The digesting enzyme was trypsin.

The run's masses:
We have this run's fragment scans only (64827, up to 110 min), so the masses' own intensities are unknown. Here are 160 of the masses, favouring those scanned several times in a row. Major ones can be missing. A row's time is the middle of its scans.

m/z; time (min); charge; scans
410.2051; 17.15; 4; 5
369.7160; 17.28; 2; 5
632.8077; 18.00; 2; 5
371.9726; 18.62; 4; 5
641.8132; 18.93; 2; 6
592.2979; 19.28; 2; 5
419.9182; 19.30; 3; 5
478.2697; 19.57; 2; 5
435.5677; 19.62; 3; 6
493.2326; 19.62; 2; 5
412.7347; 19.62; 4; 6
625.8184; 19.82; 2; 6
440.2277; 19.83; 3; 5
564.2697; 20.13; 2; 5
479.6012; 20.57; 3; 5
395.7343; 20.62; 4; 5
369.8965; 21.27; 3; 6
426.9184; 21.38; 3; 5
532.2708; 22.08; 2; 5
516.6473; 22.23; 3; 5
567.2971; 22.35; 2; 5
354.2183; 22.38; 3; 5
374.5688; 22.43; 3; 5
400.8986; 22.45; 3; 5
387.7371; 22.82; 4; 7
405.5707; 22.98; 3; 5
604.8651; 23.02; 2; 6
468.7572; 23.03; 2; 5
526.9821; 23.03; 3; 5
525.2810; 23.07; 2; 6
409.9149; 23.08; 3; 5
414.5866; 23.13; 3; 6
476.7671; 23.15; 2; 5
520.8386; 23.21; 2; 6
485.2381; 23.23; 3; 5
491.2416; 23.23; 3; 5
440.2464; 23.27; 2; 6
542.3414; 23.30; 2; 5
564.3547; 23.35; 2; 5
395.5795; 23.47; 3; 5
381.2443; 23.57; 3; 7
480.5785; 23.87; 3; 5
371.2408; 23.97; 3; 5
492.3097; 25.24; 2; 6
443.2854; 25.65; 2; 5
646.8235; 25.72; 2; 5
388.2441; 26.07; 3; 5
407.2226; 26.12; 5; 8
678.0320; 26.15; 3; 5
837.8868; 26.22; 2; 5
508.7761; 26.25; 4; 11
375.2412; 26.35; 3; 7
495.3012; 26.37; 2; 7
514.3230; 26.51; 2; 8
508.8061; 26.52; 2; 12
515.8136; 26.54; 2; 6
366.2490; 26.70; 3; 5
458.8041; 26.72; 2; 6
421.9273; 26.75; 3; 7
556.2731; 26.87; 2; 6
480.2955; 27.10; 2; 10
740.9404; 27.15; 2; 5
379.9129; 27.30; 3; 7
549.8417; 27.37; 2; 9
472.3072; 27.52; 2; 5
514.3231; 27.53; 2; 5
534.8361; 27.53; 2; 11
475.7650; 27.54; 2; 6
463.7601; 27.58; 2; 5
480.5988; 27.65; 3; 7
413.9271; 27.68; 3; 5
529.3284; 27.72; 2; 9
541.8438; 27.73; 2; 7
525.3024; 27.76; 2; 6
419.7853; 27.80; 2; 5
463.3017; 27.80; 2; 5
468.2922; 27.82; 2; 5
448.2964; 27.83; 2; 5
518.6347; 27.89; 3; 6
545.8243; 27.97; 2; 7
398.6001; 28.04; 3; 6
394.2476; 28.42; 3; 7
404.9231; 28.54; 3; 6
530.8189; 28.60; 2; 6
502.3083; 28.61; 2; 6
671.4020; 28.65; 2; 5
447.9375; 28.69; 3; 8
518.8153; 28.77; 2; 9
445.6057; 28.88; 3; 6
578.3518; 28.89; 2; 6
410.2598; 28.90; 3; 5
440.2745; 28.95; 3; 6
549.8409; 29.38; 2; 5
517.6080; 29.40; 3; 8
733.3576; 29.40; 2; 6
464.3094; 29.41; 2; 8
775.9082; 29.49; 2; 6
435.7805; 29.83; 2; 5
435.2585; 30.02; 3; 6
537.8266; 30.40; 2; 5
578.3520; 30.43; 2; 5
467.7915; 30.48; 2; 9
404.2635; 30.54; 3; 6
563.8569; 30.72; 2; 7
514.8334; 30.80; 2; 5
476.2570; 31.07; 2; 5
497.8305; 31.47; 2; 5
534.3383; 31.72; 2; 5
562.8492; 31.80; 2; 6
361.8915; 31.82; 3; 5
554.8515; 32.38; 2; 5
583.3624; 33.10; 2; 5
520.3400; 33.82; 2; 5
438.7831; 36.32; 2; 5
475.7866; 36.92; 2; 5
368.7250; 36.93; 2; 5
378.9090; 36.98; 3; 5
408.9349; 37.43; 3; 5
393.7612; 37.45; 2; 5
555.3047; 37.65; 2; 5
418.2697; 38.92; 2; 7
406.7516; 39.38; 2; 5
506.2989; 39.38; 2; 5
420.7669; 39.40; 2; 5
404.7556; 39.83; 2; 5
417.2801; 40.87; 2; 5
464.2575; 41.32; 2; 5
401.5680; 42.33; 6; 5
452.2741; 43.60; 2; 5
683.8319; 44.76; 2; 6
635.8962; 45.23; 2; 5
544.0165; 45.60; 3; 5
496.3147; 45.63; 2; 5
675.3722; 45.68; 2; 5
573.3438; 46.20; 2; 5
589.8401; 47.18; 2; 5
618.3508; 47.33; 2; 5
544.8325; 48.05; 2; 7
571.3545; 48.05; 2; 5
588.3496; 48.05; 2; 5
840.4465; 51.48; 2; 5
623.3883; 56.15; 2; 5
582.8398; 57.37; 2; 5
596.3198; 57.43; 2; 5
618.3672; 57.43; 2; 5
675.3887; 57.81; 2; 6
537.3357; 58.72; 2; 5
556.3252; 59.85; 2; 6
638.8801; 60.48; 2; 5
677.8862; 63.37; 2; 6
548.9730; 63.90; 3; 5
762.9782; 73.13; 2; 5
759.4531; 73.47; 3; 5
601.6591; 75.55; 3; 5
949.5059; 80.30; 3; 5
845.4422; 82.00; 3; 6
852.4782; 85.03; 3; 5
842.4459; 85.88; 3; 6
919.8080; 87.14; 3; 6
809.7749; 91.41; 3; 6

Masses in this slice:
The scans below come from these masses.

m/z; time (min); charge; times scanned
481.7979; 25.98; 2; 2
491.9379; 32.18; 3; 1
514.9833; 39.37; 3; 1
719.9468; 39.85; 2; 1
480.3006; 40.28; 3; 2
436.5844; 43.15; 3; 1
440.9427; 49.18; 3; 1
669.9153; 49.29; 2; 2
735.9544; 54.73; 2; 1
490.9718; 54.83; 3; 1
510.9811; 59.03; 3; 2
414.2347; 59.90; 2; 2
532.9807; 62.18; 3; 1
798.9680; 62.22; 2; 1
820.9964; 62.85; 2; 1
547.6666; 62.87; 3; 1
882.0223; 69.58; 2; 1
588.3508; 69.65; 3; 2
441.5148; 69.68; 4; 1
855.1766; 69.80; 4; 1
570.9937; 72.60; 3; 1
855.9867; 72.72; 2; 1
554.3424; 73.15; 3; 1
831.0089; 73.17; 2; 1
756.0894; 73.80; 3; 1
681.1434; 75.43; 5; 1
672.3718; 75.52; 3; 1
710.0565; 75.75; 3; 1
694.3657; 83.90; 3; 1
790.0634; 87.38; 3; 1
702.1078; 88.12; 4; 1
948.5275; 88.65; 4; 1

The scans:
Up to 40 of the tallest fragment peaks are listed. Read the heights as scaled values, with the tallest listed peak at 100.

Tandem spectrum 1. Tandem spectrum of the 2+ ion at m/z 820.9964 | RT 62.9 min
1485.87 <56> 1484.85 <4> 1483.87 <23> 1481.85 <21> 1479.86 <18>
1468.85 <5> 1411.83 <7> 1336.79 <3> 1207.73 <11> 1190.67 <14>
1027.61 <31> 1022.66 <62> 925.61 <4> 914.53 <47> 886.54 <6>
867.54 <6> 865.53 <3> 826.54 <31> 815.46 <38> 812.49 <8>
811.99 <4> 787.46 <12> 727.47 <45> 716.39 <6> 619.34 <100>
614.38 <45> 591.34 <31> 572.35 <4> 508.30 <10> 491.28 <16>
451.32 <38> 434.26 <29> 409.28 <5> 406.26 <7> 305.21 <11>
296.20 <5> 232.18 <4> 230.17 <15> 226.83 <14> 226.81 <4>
Explained peaks: y1 +K[TMTpro] at 451.32, y2 +Y at 614.38, y3 +L at 727.47, y4 +V at 826.54, y5 +V at 925.61, y6 +P at 1022.66, y8 +GQ at 1207.73, b1 +[TMTpro]-E at 434.26, b2 +G at 491.28, b3 +Q at 619.34, b4 +P at 716.39, b5 +V at 815.46, b6 +V at 914.53, b7 +L at 1027.61, b8 +Y at 1190.67, a1 at 406.26, a3 at 591.34, a5 at 787.46, a6 at 886.54, precursor-H2O^2 at 811.99, precursor-NH3^2 at 812.49, internal-PVV at 296.20, internal-PVVL at 409.28, internal-PVVLY at 572.35, tag ion at 305.21
Call: [TMTpro]-EGQPVVLYK[TMTpro], 99%

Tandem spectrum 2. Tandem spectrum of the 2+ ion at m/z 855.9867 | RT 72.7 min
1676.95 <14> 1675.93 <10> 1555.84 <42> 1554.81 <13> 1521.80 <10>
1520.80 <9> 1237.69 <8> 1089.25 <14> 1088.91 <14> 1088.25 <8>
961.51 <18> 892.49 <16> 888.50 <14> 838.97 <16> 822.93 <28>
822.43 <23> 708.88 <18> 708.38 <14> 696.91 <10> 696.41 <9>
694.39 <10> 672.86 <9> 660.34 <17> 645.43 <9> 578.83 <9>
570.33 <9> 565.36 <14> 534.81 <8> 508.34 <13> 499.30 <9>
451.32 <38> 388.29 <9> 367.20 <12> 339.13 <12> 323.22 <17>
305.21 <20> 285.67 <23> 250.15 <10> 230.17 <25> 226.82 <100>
Explained peaks: y1 +K[TMTpro] at 451.32, y2 +G at 508.34, b6 at 961.51, tag ion at 305.21
Call: [TMTpro]-GVNWEALEGK[TMTpro], 90%

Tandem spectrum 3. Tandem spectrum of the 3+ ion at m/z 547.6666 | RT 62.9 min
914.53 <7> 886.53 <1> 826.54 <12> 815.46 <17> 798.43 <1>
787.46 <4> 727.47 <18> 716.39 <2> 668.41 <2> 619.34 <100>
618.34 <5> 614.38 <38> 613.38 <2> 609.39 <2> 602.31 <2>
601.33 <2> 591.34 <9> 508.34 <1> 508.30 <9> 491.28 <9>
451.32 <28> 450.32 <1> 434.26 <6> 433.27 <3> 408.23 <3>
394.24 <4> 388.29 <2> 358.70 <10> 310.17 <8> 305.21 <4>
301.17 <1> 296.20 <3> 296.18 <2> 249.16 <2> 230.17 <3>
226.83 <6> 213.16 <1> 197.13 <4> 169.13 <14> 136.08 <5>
The same neutral mass as scan 1, at another charge and at about the same time. Shared peaks include that scan's b3, b4, b5, b6, y1, y2, y3 and y4.
Explained peaks: y1 +K[TMTpro] at 451.32, y2 +Y at 614.38, y3 +L at 727.47, y4 +V at 826.54, b1 +[TMTpro]-E at 434.26, b2 +G at 491.28, b3 +Q at 619.34, b4 +P at 716.39, b5 +V at 815.46, b6 +V at 914.53, b3-H2O at 601.33, b3-NH3 at 602.31, b5-NH3 at 798.43, a3 at 591.34, a5 at 787.46, a6 at 886.53, internal-PV-CO at 169.13, internal-PV at 197.13, internal-VL at 213.16, internal-PVV at 296.20, immonium Y at 136.08, tag ion at 305.21
Call: [TMTpro]-EGQPVVLYK[TMTpro], 99%

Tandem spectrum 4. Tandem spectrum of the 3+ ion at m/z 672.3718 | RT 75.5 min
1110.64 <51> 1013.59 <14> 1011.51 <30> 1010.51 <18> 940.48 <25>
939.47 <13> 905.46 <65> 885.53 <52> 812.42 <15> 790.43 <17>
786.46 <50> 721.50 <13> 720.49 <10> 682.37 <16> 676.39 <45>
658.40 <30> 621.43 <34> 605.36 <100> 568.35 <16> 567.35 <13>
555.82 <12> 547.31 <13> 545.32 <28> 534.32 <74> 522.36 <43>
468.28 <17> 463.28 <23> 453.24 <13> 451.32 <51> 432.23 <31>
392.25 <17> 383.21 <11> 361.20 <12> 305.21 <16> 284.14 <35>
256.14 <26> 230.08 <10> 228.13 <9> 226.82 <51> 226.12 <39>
Explained peaks: y2 +WR at 361.20, y3 +A at 432.23, y4 +L at 545.32, y5 +L at 658.40, y6 +Q at 786.46, y7 +V at 885.53, y8 +Q at 1013.59, y9 +P at 1110.64, y9^2 at 555.82, b1 +[TMTpro]-S at 392.25, b2 +A at 463.28, b3 +A at 534.32, b4 +A at 605.36, b5 +A at 676.39, b6 +N at 790.43, b7 +D at 905.46, y9-NH3^2 at 547.31, internal-PQ at 226.12, internal-QV at 228.13, internal-ND at 230.08, tag ion at 305.21
Call: [TMTpro]-SAAAANDPQVQLLAWR, 99%
Apparently also in the isolation window: [TMTpro]-YVDEQAPWVVAK[TMTpro], charge 3, m/z 671.72; its peaks: y1 at 451.32, y2 at 522.36, b2 at 567.35, y3 at 621.43, b3 at 682.37, y4 at 720.49, b5 at 939.47, b6 at 1010.51

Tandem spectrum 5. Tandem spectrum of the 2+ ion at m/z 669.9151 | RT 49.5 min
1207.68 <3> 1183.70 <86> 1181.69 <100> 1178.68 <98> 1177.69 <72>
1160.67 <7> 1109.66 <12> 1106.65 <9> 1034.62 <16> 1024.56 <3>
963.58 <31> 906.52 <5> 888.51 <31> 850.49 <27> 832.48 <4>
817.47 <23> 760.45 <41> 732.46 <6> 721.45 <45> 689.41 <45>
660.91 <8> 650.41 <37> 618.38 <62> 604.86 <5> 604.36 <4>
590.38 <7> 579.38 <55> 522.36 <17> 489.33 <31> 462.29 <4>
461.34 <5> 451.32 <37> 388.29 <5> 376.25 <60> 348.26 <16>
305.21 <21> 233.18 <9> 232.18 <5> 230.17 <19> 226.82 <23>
Explained peaks: y1 +K[TMTpro] at 451.32, y2 +A at 522.36, y3 +G at 579.38, y4 +A at 650.41, y5 +A at 721.45, y6 +E at 850.49, y7 +L at 963.58, b1 +[TMTpro]-A at 376.25, b2 +L at 489.33, b3 +E at 618.38, b4 +A at 689.41, b5 +A at 760.45, b6 +G at 817.47, b7 +A at 888.51, y6-H2O at 832.48, a1 at 348.26, a2 at 461.34, a3 at 590.38, a5 at 732.46, precursor-H2O^2 at 660.91, tag ion at 305.21
Call: [TMTpro]-ALEAAGAK[TMTpro], 99%

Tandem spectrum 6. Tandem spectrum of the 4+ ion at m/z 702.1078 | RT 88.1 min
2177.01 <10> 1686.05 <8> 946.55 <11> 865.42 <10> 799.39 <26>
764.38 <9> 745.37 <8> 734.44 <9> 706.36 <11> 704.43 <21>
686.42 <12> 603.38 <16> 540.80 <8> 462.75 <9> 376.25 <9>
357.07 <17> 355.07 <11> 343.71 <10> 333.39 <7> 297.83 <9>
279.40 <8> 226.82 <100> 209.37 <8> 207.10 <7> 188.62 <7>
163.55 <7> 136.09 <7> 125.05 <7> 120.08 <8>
Explained peaks: y7^2 at 540.80, y10^2 +MAE at 706.36, y12^2 +AD at 799.39, b1 +[TMTpro]-A at 376.25, b3 +LN at 603.38, b4 +T at 704.43, b6 +LE at 946.55, y4-NH3 at 734.44, b4-H2O at 686.42
Call: [TMTpro]-ALNTLEMMADMAEVDDSGK[TMTpro]R, 90%

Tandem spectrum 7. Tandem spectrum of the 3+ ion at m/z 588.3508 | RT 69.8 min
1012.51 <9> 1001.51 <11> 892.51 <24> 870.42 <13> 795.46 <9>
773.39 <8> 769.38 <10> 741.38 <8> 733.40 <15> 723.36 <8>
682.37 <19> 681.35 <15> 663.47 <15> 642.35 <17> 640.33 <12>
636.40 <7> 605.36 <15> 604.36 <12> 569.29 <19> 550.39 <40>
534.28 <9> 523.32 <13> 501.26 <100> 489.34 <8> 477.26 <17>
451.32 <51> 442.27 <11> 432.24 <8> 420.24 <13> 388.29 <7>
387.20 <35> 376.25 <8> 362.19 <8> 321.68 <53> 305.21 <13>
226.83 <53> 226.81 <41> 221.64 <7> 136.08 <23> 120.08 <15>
Explained peaks: y1 +K[TMTpro] at 451.32, y2 +V at 550.39, y3 +I at 663.47, b1 +[TMTpro]-H at 442.27, b1^2 at 221.64, b3 +AE at 642.35, b3^2 at 321.68, b4 +M at 773.39, b4^2 at 387.20, b6 +LD at 1001.51, b6^2 at 501.26, tag ion at 305.21
Call: [TMTpro]-HAEMLDVIVK[TMTpro], 99%

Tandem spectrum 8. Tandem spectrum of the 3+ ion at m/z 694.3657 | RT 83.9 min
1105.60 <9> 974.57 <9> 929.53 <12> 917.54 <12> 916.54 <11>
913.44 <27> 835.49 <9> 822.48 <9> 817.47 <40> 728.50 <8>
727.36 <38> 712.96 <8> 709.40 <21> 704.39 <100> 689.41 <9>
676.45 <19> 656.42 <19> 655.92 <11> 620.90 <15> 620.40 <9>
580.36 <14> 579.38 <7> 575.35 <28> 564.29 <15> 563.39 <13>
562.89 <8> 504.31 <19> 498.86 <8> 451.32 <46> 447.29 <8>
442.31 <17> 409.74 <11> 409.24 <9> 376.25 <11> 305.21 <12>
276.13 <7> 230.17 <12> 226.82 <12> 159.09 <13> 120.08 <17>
Explained peaks: y1 +K[TMTpro] at 451.32, y2 +E at 580.36, y3 +E at 709.40, y4 +I at 822.48, b3 +[TMTpro]-GSD at 564.29, b4 +Y at 727.36, b5 +W at 913.44, immonium F at 120.08, immonium W at 159.09, tag ion at 305.21
Call: [TMTpro]-GSDYWFQAIEEK[TMTpro], 99%
Apparently also in the isolation window: [TMTpro]-AAGAELVGMEDLADQIK[TMTpro]K[TMTpro], charge 4, m/z 693.65; its peaks: b2 at 447.29, b3 at 504.31, b4 at 575.35, b5 at 704.39, b6 at 817.47, b7 at 916.54

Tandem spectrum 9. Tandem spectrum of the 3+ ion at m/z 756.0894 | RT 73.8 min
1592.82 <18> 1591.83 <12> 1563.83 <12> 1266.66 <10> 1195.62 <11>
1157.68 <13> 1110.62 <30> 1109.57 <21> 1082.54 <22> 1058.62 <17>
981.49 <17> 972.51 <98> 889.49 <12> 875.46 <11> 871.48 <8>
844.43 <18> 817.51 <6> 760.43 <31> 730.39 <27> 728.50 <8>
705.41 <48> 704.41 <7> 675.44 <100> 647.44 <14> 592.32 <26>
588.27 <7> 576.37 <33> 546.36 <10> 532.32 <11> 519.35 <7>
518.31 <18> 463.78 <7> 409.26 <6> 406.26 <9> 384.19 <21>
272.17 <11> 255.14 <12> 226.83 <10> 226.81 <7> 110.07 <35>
Explained peaks: y2 +PR at 272.17, y4 +FI at 532.32, y6 +VE at 760.43, y7 +D at 875.46, y8 +P at 972.51, y9 +H at 1109.57, y14 at 1591.83, b1 +[TMTpro]-T at 406.26, b2 +I at 519.35, b3 +G at 576.37, b4 +V at 675.44, b8 at 1058.62, b9 +V at 1157.68, y2-NH3 at 255.14, a4 at 647.44, internal-PTAN at 384.19, internal-PDVEF at 588.27, immonium H at 110.07, y14+i at 1592.82
Call: [TMTpro]-TIGVPTANVHPDVEFIPR, 99%
Apparently also in the isolation window: [TMTpro]-ASEIPSIAITHNPDVFPR, charge 3, m/z 756.75; its peaks: y4 at 518.31, b3 at 592.32, b4 at 705.41, y6 at 730.39, y7 at 844.43, b6 at 889.49, y8 at 981.49, y9 at 1082.54, y10 at 1195.62, y11 at 1266.66, y14 at 1563.83

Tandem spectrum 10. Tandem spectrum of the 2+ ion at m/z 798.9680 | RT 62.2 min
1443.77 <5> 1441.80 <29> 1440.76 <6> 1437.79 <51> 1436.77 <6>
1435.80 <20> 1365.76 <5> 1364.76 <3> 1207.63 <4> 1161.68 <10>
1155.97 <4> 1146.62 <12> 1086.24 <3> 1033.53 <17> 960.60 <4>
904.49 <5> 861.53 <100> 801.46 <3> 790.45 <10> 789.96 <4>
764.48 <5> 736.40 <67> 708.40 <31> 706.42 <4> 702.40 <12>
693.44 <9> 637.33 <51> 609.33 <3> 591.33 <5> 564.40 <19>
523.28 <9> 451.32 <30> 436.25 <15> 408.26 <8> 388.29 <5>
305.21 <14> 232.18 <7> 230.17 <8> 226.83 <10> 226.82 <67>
Explained peaks: y1 +K[TMTpro] at 451.32, y2 +L at 564.40, y3 +E at 693.44, y4 +A at 764.48, y5 +P at 861.53, y6 +V at 960.60, y8 +SN at 1161.68, b1 +[TMTpro]-M at 436.25, b2 +S at 523.28, b3 +N at 637.33, b4 +V at 736.40, b6 +PA at 904.49, b7 +E at 1033.53, b8 +L at 1146.62, a1 at 408.26, a3 at 609.33, a4 at 708.40, precursor-H2O^2 at 789.96, precursor-NH3^2 at 790.45, tag ion at 305.21
Call: [TMTpro]-MSNVPAELK[TMTpro], 99%

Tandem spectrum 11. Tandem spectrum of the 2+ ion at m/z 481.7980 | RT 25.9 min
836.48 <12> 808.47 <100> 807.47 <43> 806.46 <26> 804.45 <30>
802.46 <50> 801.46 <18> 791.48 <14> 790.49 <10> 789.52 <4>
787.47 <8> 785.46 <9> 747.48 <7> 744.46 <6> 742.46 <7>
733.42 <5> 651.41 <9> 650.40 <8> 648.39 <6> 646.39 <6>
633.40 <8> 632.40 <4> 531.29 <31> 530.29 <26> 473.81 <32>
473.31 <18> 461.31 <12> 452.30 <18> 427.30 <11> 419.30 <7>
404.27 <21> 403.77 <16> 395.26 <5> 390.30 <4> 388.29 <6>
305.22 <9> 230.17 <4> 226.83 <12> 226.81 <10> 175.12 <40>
Explained peaks: nothing assigned
Call: no peptide assigned

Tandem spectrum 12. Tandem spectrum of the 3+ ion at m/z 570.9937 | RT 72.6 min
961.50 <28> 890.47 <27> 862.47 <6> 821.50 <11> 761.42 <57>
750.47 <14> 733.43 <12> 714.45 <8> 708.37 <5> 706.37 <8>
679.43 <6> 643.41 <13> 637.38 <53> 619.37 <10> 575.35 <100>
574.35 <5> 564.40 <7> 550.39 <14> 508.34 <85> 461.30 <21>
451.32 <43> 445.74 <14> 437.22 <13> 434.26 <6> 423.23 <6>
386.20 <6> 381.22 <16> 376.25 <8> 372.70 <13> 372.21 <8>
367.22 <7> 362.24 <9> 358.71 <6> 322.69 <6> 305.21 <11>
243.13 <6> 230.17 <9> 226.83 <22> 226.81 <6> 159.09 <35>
The same neutral mass as scan 2, at another charge and at about the same time. Shared peaks include that scan's b6, y1 and y2.
Explained peaks: y1 +K[TMTpro] at 451.32, y2 +G at 508.34, y3 +E at 637.38, y4 +L at 750.47, y5 +A at 821.50, b1 +[TMTpro]-G at 362.24, b2 +V at 461.30, b3 +N at 575.35, b4 +W at 761.42, b5 +E at 890.47, b6 +A at 961.50, y3-H2O at 619.37, a4 at 733.43, a5 at 862.47, internal-LE at 243.13, immonium W at 159.09, tag ion at 305.21
Call: [TMTpro]-GVNWEALEGK[TMTpro], 99%

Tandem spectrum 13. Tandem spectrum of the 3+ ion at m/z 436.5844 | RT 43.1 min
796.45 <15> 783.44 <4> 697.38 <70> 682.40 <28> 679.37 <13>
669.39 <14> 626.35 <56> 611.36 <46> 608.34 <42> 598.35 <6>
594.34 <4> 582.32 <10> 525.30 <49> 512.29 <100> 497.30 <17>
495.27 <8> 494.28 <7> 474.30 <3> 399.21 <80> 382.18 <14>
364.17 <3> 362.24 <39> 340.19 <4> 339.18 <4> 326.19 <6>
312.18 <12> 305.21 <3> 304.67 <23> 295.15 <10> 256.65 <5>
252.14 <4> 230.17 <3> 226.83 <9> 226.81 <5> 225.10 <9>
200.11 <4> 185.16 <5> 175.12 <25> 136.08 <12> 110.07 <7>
Explained peaks: y1 +R at 175.12, y2 +H at 312.18, y3 +S at 399.21, y3^2 at 200.11, y4 +I at 512.29, y4^2 at 256.65, y5 +V at 611.36, y6 +A at 682.40, y7 +T at 783.44, b1 +[TMTpro]-G at 362.24, b2 +Y at 525.30, b3 +T at 626.35, b4 +A at 697.38, b5 +V at 796.45, y2-NH3 at 295.15, y3-NH3 at 382.18, y4-H2O at 494.28, y4-NH3 at 495.27, y5-NH3 at 594.34, b3-H2O at 608.34, b4-H2O at 679.37, a2 at 497.30, a3 at 598.35, a4 at 669.39, internal-SH at 225.10, immonium H at 110.07, immonium Y at 136.08, tag ion at 305.21
Call: [TMTpro]-GYTAVISHR, 99%

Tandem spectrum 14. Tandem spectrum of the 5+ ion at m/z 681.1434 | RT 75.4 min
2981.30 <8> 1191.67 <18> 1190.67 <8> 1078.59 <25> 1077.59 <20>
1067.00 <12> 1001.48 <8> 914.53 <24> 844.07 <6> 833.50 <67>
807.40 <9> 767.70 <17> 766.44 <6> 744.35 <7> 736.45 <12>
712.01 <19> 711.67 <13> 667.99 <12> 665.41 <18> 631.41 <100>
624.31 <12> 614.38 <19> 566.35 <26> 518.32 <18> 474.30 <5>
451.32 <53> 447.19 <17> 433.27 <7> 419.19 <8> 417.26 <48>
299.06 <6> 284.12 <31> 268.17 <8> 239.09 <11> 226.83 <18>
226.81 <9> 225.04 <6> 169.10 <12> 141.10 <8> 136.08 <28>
Explained peaks: y1 +K[TMTpro] at 451.32, y2 +Y at 614.38, b1 +[TMTpro]-Q at 433.27, b4 +MDQ at 807.40, b12^3 at 624.31, b13^2 +M at 1001.48, b13^3 at 667.99, b14^2 +M at 1067.00, b14^3 at 711.67, b16^3 +PA at 767.70, internal-PAV at 268.17, immonium Y at 136.08, b14^3+i at 712.01
Call: [TMTpro]-QMDQWVELNRHEMMPAVEASTYK[TMTpro], 90%

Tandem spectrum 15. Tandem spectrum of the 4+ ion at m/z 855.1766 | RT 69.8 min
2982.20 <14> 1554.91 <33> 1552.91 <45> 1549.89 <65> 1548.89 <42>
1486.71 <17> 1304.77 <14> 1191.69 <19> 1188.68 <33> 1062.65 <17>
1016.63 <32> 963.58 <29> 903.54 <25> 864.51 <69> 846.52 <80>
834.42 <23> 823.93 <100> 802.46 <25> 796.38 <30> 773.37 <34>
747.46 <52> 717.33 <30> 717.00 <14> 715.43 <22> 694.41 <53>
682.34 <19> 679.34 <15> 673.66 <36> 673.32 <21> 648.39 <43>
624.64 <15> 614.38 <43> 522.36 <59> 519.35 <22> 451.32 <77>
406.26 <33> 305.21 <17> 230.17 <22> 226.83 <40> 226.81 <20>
Explained peaks: y1 +K[TMTpro] at 451.32, y2 +Y at 614.38, y3 +T at 715.43, y4 +S at 802.46, b3 +[TMTpro]-QMD at 679.34, b14^3 at 717.00, tag ion at 305.21, b14^3+i at 717.33
Call: [TMTpro]-QMDQWVELNRHEMM[Oxidation]PAVEASTYK[TMTpro], 45% or [TMTpro]-QMDQWVELNRHEM[Oxidation]MPAVEASTYK[TMTpro], 45% or something unlisted, 10%
Apparently also in the isolation window: [TMTpro]-TIEVVGIGDAK[TMTpro], charge 2, m/z 855.52; its peaks: b2 at 519.35, y2 at 522.36, b3 at 648.39, y4 at 694.41, b4 at 747.46, b5 at 846.52, y6 at 864.51, y7 at 963.58, b7 at 1016.63, y8 at 1062.65, b9 at 1188.68, y9 at 1191.69, y10 at 1304.77

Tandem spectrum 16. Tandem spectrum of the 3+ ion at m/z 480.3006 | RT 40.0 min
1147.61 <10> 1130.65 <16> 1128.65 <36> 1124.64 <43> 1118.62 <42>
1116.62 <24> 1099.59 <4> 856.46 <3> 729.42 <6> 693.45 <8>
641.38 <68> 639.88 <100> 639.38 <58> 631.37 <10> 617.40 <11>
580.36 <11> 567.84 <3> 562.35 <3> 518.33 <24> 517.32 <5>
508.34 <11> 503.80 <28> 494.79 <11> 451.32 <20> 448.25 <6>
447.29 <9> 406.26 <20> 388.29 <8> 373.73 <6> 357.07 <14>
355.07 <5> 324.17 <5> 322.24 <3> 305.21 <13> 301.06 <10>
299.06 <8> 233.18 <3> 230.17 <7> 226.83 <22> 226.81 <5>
Explained peaks: y1 +K[TMTpro] at 451.32, y2 +E at 580.36, y3 +L at 693.45, y6^2 +PSR at 517.32, b1 +[TMTpro]-T at 406.26, b4^2 +PSR at 373.73, b6^2 +LE at 494.79, b4-NH3 at 729.42, a3 at 562.35, tag ion at 305.21
Call: [TMTpro]-TPSRLEK[TMTpro], 90%

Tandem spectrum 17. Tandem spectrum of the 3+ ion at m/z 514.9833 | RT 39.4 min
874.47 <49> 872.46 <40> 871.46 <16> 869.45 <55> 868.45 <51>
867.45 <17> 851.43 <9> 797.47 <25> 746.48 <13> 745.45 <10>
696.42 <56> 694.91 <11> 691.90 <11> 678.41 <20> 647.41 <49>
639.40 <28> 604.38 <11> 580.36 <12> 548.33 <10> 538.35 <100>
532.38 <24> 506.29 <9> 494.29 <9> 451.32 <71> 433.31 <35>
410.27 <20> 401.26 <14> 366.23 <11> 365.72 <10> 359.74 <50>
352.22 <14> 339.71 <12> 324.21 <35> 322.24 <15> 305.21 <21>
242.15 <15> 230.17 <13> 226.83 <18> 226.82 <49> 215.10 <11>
Explained peaks: y1 +K[TMTpro] at 451.32, y2 +S at 538.35, y3 +T at 639.40, y4 +G at 696.42, y5 +T at 797.47, y7^2 +DV at 506.29, b1 +[TMTpro]-K at 433.31, b2 +V at 532.38, b3 +D at 647.41, b3^2 at 324.21, b4 +V at 746.48, y4-H2O at 678.41, y4-H2O^2 at 339.71, b7-H2O^2 at 494.29, internal-VD at 215.10, tag ion at 305.21
Call: [TMTpro]-KVDVTGTSK[TMTpro], 65% or K[TMTpro]VDVTGTSK[TMTpro], 30%

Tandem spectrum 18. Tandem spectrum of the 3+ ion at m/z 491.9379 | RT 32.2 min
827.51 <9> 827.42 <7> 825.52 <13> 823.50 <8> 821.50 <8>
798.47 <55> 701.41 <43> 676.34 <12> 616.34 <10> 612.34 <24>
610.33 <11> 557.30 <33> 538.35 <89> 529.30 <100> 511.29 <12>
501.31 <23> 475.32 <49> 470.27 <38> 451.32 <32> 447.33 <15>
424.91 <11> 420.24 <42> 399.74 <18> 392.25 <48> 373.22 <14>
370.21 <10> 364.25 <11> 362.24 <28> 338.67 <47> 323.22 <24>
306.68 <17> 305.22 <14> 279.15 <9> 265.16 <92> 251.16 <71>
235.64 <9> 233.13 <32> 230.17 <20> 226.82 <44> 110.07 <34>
Explained peaks: y1 +K[TMTpro] at 451.32, y2 +S at 538.35, y3 +Y at 701.41, y4 +P at 798.47, y4^2 at 399.74, b1 +[TMTpro]-S at 392.25, b2 +H at 529.30, b2^2 at 265.16, b3 +M[Oxidation] at 676.34, b3^2 at 338.67, b2-H2O at 511.29, b3-CH4SO at 612.34, a1 at 364.25, a2 at 501.31, immonium H at 110.07, tag ion at 305.22
Call: [TMTpro]-SHM[Oxidation]PYSK[TMTpro], 99%

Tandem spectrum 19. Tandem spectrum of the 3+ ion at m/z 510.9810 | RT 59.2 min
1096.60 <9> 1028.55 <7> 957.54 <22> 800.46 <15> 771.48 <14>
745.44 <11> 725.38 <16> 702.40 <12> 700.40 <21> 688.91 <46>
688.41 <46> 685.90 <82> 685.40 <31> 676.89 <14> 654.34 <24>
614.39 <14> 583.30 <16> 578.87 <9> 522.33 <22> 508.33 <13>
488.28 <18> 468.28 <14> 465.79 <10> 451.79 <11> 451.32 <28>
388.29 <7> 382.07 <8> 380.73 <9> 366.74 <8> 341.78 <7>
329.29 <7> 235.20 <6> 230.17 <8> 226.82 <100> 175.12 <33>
Explained peaks: y1 +R at 175.12, y4 +IAE at 488.28, y7 +GLI at 771.48, y9 +GE at 957.54, b4^2 at 380.73, b6^2 +GL at 465.79, b7^2 +I at 522.33, b8^2 +I at 578.87, b9^2 +A at 614.39, y10-NH3 at 1096.60, b5-NH3 at 800.46
Call: [TMTpro]-LRGEGLIIAER, 99%

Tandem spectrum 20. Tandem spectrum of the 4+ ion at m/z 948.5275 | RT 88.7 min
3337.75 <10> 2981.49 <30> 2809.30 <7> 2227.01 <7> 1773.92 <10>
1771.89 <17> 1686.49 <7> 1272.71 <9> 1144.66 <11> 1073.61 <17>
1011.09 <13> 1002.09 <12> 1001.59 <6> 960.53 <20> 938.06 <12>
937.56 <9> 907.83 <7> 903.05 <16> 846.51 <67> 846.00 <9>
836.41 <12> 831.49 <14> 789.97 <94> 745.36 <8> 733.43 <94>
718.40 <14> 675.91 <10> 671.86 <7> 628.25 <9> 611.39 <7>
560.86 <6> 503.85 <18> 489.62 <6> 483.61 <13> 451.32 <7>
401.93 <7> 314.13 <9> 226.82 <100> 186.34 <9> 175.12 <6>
Explained peaks: y1 +R at 175.12, y6 at 718.40, y7 +I at 831.49, y8 +E at 960.53, y9 +L at 1073.61, y10 +A at 1144.66, y11 +Q at 1272.71, y16 at 1771.89, b4^2 at 503.85, b5^2 +N at 560.86, b6^2 +T at 611.39, b7^2 +E at 675.91, b8^2 +D at 733.43, b9^2 +L at 789.97, b10^2 +L at 846.51, b11^2 +I at 903.05, b12-H2O^2 at 937.56, b12-NH3^2 at 938.06, b13-H2O^2 at 1001.59, b13-NH3^2 at 1002.09, internal-PDT at 314.13, internal-PDTGEQ at 628.25
Call: [TMTpro]-K[TMTpro]LGVNTEDLLISQPDTGEQALEITETLVR, 99%

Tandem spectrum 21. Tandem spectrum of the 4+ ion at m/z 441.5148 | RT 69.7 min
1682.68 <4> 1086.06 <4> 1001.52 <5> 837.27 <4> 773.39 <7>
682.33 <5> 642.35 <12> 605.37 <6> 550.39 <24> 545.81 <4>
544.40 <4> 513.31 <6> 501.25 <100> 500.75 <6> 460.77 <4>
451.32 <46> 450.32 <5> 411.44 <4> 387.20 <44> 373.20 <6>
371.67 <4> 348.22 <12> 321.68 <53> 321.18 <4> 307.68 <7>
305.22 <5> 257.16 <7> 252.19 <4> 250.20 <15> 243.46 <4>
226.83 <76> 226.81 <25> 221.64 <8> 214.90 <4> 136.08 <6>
The same neutral mass as scan 7, in a different charge state and at about the same time. The peaks in common include scan 7's b1^2, b3, b3^2, b4, b4^2, b6^2, y1 and y2.
Explained peaks: y1 +K[TMTpro] at 451.32, y2 +V at 550.39, b1^2 +[TMTpro]-H at 221.64, b2 +A at 513.31, b2^2 at 257.16, b3 +E at 642.35, b3^2 at 321.68, b4 +M at 773.39, b4^2 at 387.20, b6^2 +LD at 501.25, tag ion at 305.22
Call: [TMTpro]-HAEMLDVIVK[TMTpro], 99%

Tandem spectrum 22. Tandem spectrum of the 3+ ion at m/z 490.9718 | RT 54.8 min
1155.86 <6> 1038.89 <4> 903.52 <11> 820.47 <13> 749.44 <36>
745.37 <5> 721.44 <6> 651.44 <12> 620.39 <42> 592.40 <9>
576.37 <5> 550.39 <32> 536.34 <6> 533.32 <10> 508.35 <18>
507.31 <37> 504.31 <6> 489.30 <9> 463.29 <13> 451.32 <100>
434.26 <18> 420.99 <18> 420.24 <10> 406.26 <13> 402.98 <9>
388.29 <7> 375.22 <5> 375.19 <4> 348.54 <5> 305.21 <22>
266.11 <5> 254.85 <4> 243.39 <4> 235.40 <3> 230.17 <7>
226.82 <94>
Explained peaks: y1 +K[TMTpro] at 451.32, y2 +V at 550.39, y3 +T at 651.44, y7^2 at 533.32, b1 +[TMTpro]-T at 406.26, b2 +T at 507.31, b3 +L at 620.39, b4 +E at 749.44, b5 +A at 820.47, b2-H2O at 489.30, b6-H2O at 903.52, a3 at 592.40, a4 at 721.44, tag ion at 305.21
Call: [TMTpro]-TTLEATVK[TMTpro], 99%

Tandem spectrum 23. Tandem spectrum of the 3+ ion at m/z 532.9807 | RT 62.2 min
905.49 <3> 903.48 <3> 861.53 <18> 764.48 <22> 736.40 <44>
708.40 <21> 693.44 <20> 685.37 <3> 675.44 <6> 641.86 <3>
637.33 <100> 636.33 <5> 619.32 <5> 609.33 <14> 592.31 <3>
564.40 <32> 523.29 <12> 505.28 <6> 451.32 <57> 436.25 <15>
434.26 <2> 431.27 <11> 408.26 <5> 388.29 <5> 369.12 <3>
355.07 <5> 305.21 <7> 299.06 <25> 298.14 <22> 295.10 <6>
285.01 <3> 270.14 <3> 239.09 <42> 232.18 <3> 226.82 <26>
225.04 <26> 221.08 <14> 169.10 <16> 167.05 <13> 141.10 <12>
The same neutral mass as scan 10, in a different charge state and at about the same time. The peaks in common include scan 10's b2, b3, b4, y1, y2, y3, y4 and y5.
Explained peaks: y1 +K[TMTpro] at 451.32, y2 +L at 564.40, y3 +E at 693.44, y4 +A at 764.48, y5 +P at 861.53, y5^2 at 431.27, b1 +[TMTpro]-M at 436.25, b2 +S at 523.29, b3 +N at 637.33, b4 +V at 736.40, y3-H2O at 675.44, b2-H2O at 505.28, b3-H2O at 619.32, a1 at 408.26, a3 at 609.33, a4 at 708.40, internal-PA-CO at 141.10, internal-PA at 169.10, internal-PAE at 298.14, tag ion at 305.21
Call: [TMTpro]-MSNVPAELK[TMTpro], 99%

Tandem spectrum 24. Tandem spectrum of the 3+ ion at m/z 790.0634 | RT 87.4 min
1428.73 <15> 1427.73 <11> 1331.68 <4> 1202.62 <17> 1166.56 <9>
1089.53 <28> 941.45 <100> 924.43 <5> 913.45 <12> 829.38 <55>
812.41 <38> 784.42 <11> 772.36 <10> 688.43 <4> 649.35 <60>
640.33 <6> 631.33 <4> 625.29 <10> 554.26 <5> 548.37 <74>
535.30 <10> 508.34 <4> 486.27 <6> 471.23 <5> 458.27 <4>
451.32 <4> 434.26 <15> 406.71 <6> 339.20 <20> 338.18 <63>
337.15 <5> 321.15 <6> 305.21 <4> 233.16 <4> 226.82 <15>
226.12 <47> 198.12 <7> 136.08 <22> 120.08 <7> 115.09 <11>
Explained peaks: y2 +YR at 338.18, y4 +TD at 554.26, y5 +A at 625.29, y6 +F at 772.36, y7 +G at 829.38, y9 +FL at 1089.53, y10 +L at 1202.62, y12 +PQ at 1427.73, b1 +[TMTpro]-E at 434.26, b2 +T at 535.30, b3 +N at 649.35, b4 +Y at 812.41, b5 +E at 941.45, b7 +PQ at 1166.56, y2-NH3 at 321.15, b3-H2O at 631.33, b5-NH3 at 924.43, a4 at 784.42, a5 at 913.45, internal-PQ-CO at 198.12, internal-PQ at 226.12, internal-PQL at 339.20, internal-PQLF at 486.27, immonium F at 120.08, immonium Y at 136.08, tag ion at 305.21, y12+i at 1428.73
Call: [TMTpro]-ETNYEPQLFLGFATDYR, 99%

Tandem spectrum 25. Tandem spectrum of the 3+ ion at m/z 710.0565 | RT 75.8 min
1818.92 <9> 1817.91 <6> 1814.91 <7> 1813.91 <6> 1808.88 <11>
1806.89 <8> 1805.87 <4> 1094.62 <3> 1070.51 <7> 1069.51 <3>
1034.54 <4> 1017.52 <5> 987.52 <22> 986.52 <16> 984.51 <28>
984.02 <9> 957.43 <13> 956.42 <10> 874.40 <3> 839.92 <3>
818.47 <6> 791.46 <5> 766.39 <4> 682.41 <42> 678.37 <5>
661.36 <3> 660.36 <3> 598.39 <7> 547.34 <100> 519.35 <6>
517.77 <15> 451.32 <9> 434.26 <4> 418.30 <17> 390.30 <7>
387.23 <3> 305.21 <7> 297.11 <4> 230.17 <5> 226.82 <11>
Explained peaks: y1 +K[TMTpro] at 451.32, y2 +F at 598.39, y4 +GY at 818.47, y6 +LY at 1094.62, b1 +[TMTpro]-E at 434.26, b6 at 1034.54, b6^2 at 517.77, b4-NH3^2 at 387.23, b6-NH3 at 1017.52, tag ion at 305.21
Call: [TMTpro]-ESLREDLYGYFK[TMTpro], 90%

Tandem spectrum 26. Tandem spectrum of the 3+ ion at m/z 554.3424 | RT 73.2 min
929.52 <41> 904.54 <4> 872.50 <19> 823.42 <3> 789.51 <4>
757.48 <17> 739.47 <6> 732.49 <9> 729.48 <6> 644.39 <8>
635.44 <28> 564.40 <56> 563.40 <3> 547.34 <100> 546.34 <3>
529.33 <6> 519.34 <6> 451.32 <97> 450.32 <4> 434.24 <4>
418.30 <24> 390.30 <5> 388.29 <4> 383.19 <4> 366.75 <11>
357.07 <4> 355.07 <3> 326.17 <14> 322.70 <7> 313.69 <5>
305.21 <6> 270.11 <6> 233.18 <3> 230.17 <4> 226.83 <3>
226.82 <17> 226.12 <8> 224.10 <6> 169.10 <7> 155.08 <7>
Explained peaks: y1 +K[TMTpro] at 451.32, y2 +L at 564.40, y3 +A at 635.44, y4 +P at 732.49, y4^2 at 366.75, y5 +G at 789.51, y6 +D at 904.54, b1 +[TMTpro]-L at 418.30, b2 +E at 547.34, b3 +P at 644.39, b4 +L at 757.48, b5 +D at 872.50, b6 +G at 929.52, b2-H2O at 529.33, b4-H2O at 739.47, a1 at 390.30, a2 at 519.34, a4 at 729.48, internal-GP at 155.08, internal-PA at 169.10, internal-GPA at 226.12, internal-DGP at 270.11, internal-PLD at 326.17, internal-PLDG at 383.19, tag ion at 305.21
Call: [TMTpro]-LEPLDGPALK[TMTpro], 75% or [TMTpro]-LEPLDGPAIK[TMTpro], 20%

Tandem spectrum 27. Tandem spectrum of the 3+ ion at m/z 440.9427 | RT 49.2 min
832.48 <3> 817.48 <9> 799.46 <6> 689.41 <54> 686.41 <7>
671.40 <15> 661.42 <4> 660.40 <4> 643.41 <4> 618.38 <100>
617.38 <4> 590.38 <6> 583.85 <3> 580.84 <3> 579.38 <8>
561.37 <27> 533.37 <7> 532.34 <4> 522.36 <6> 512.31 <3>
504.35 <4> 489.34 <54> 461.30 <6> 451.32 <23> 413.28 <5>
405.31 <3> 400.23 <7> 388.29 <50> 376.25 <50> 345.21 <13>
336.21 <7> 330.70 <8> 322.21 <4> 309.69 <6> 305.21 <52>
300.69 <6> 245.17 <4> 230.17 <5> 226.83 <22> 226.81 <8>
Explained peaks: nothing assigned
Call: no confident match

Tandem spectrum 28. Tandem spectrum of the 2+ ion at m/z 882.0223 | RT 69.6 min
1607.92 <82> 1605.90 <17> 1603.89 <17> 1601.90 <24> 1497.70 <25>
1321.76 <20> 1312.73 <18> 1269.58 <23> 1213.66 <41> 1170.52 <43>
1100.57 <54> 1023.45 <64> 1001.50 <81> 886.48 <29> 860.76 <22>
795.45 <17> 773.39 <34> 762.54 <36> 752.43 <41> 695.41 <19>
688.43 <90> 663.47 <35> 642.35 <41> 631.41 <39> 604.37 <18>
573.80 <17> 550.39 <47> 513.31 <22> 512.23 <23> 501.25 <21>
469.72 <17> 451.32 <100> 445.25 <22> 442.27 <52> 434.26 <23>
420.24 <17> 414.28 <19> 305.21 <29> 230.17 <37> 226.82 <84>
The same neutral mass as scan 21, in a different charge state and at about the same time. Recurring here: that scan's b2, b3, b4, b6^2, y1 and y2.
Explained peaks: y1 +K[TMTpro] at 451.32, y2 +V at 550.39, y3 +I at 663.47, y4 +V at 762.54, y9 at 1321.76, b1 +[TMTpro]-H at 442.27, b2 +A at 513.31, b3 +E at 642.35, b4 +M at 773.39, b5 +L at 886.48, b6 +D at 1001.50, b6^2 at 501.25, b7 +V at 1100.57, b8 +I at 1213.66, b9 +V at 1312.73, a1 at 414.28, tag ion at 305.21
Call: [TMTpro]-HAEMLDVIVK[TMTpro], 99%

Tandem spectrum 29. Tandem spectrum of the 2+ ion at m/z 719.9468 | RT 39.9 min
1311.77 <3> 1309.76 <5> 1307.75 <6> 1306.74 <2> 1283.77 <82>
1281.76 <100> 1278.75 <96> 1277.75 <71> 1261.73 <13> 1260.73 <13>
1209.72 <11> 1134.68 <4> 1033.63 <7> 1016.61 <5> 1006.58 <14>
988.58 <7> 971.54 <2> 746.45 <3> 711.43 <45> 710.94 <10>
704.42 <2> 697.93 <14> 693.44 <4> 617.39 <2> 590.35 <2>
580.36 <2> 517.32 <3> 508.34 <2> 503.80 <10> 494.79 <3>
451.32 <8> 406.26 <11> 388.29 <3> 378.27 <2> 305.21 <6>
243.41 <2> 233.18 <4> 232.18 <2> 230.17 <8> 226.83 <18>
The same neutral mass as scan 16, at another charge and at about the same time. Shared peaks include scan 16's b1, b6^2, y1, y2, y3 and y6^2.
Explained peaks: y1 +K[TMTpro] at 451.32, y2 +E at 580.36, y3 +L at 693.44, y6 +PSR at 1033.63, y6^2 at 517.32, b1 +[TMTpro]-T at 406.26, b3 +PS at 590.35, b4 +R at 746.45, b6 +LE at 988.58, b6^2 at 494.79, y6-NH3 at 1016.61, b6-NH3 at 971.54, a1 at 378.27, precursor-H2O^2 at 710.94, precursor-NH3^2 at 711.43, tag ion at 305.21
Call: [TMTpro]-TPSRLEK[TMTpro], 95%

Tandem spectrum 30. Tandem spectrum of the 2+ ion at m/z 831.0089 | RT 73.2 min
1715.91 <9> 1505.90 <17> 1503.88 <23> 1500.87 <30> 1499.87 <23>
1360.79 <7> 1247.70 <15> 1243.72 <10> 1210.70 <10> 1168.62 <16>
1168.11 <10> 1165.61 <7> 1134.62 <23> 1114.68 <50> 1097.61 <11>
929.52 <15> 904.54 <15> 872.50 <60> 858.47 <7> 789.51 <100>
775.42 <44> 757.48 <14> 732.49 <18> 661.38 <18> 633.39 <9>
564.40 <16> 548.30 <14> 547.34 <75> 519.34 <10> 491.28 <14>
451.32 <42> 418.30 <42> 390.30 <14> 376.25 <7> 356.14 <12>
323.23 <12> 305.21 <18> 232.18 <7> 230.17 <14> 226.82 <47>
Explained peaks: y1 +K[TMTpro] at 451.32, y2 +L at 564.40, y4 +PA at 732.49, y5 +G at 789.51, y6 +D at 904.54, y8 +PL at 1114.68, y9 +E at 1243.72, b1 +[TMTpro]-L at 418.30, b2 +E at 547.34, b4 +PL at 757.48, b5 +D at 872.50, b6 +G at 929.52, b8 +PA at 1097.61, b9 +L at 1210.70, a1 at 390.30, a2 at 519.34, tag ion at 305.21
Call: [TMTpro]-LEPLDGPALK[TMTpro], 75% or [TMTpro]-LEPLDGPAIK[TMTpro], 20%

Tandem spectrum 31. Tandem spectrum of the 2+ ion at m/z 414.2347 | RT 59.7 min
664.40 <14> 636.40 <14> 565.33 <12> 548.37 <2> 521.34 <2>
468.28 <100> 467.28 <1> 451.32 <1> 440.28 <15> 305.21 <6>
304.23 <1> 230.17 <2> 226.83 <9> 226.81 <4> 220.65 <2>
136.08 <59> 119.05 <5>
Explained peaks: nothing assigned
Call: unknown

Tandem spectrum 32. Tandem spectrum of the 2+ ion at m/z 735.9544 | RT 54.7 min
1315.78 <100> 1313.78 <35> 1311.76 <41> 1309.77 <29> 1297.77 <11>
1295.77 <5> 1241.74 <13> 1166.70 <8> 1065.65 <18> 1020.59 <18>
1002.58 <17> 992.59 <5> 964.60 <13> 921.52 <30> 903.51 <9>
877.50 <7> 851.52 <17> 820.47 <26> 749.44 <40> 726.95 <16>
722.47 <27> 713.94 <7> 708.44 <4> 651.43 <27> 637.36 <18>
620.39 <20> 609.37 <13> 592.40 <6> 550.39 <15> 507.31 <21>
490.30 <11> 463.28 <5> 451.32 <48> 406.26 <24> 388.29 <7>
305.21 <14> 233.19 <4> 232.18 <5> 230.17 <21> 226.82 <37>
Same neutral mass as scan 22, in a different charge state and at about the same time. Shared peaks include scan 22's b1, b2, b3, b4, b5, y1, y2 and y3.
Explained peaks: y1 +K[TMTpro] at 451.32, y2 +V at 550.39, y3 +T at 651.43, y4 +A at 722.47, y5 +E at 851.52, y6 +L at 964.60, y7 +T at 1065.65, b1 +[TMTpro]-T at 406.26, b2 +T at 507.31, b3 +L at 620.39, b4 +E at 749.44, b5 +A at 820.47, b6 +T at 921.52, b7 +V at 1020.59, b6-H2O at 903.51, b7-H2O at 1002.58, a3 at 592.40, a7 at 992.59, precursor-H2O^2 at 726.95, tag ion at 305.21
Call: [TMTpro]-TTLEATVK[TMTpro], 99%

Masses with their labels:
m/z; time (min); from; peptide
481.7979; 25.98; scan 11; unknown
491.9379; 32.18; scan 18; [TMTpro]-SHM[Oxidation]PYSK[TMTpro]
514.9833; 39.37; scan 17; [TMTpro]-KVDVTGTSK[TMTpro] (site uncertain)
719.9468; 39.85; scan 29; [TMTpro]-TPSRLEK[TMTpro]
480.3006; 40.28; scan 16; [TMTpro]-TPSRLEK[TMTpro]
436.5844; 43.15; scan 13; [TMTpro]-GYTAVISHR
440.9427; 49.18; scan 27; unknown
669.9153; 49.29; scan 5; [TMTpro]-ALEAAGAK[TMTpro]
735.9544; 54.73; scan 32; [TMTpro]-TTLEATVK[TMTpro]
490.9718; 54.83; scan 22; [TMTpro]-TTLEATVK[TMTpro]
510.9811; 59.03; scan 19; [TMTpro]-LRGEGLIIAER
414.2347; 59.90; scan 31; unknown
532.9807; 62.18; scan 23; [TMTpro]-MSNVPAELK[TMTpro]
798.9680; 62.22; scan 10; [TMTpro]-MSNVPAELK[TMTpro]
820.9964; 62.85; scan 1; [TMTpro]-EGQPVVLYK[TMTpro]
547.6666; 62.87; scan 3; [TMTpro]-EGQPVVLYK[TMTpro]
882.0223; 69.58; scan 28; [TMTpro]-HAEMLDVIVK[TMTpro]
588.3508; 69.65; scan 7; [TMTpro]-HAEMLDVIVK[TMTpro]
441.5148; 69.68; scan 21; [TMTpro]-HAEMLDVIVK[TMTpro]
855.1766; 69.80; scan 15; [TMTpro]-QMDQWVELNRHEMM[Oxidation]PAVEASTYK[TMTpro] (site uncertain)
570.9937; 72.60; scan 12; [TMTpro]-GVNWEALEGK[TMTpro]
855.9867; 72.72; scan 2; [TMTpro]-GVNWEALEGK[TMTpro]
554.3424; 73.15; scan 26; [TMTpro]-LEPLDGPALK[TMTpro] (I or L uncertain)
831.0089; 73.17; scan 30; [TMTpro]-LEPLDGPALK[TMTpro] (I or L uncertain)
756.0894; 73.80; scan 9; [TMTpro]-TIGVPTANVHPDVEFIPR
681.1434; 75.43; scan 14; [TMTpro]-QMDQWVELNRHEMMPAVEASTYK[TMTpro]
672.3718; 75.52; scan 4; [TMTpro]-SAAAANDPQVQLLAWR
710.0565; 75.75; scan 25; [TMTpro]-ESLREDLYGYFK[TMTpro]
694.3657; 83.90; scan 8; [TMTpro]-GSDYWFQAIEEK[TMTpro]
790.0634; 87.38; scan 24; [TMTpro]-ETNYEPQLFLGFATDYR
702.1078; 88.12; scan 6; [TMTpro]-ALNTLEMMADMAEVDDSGK[TMTpro]R
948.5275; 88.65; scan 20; [TMTpro]-K[TMTpro]LGVNTEDLLISQPDTGEQALEITETLVR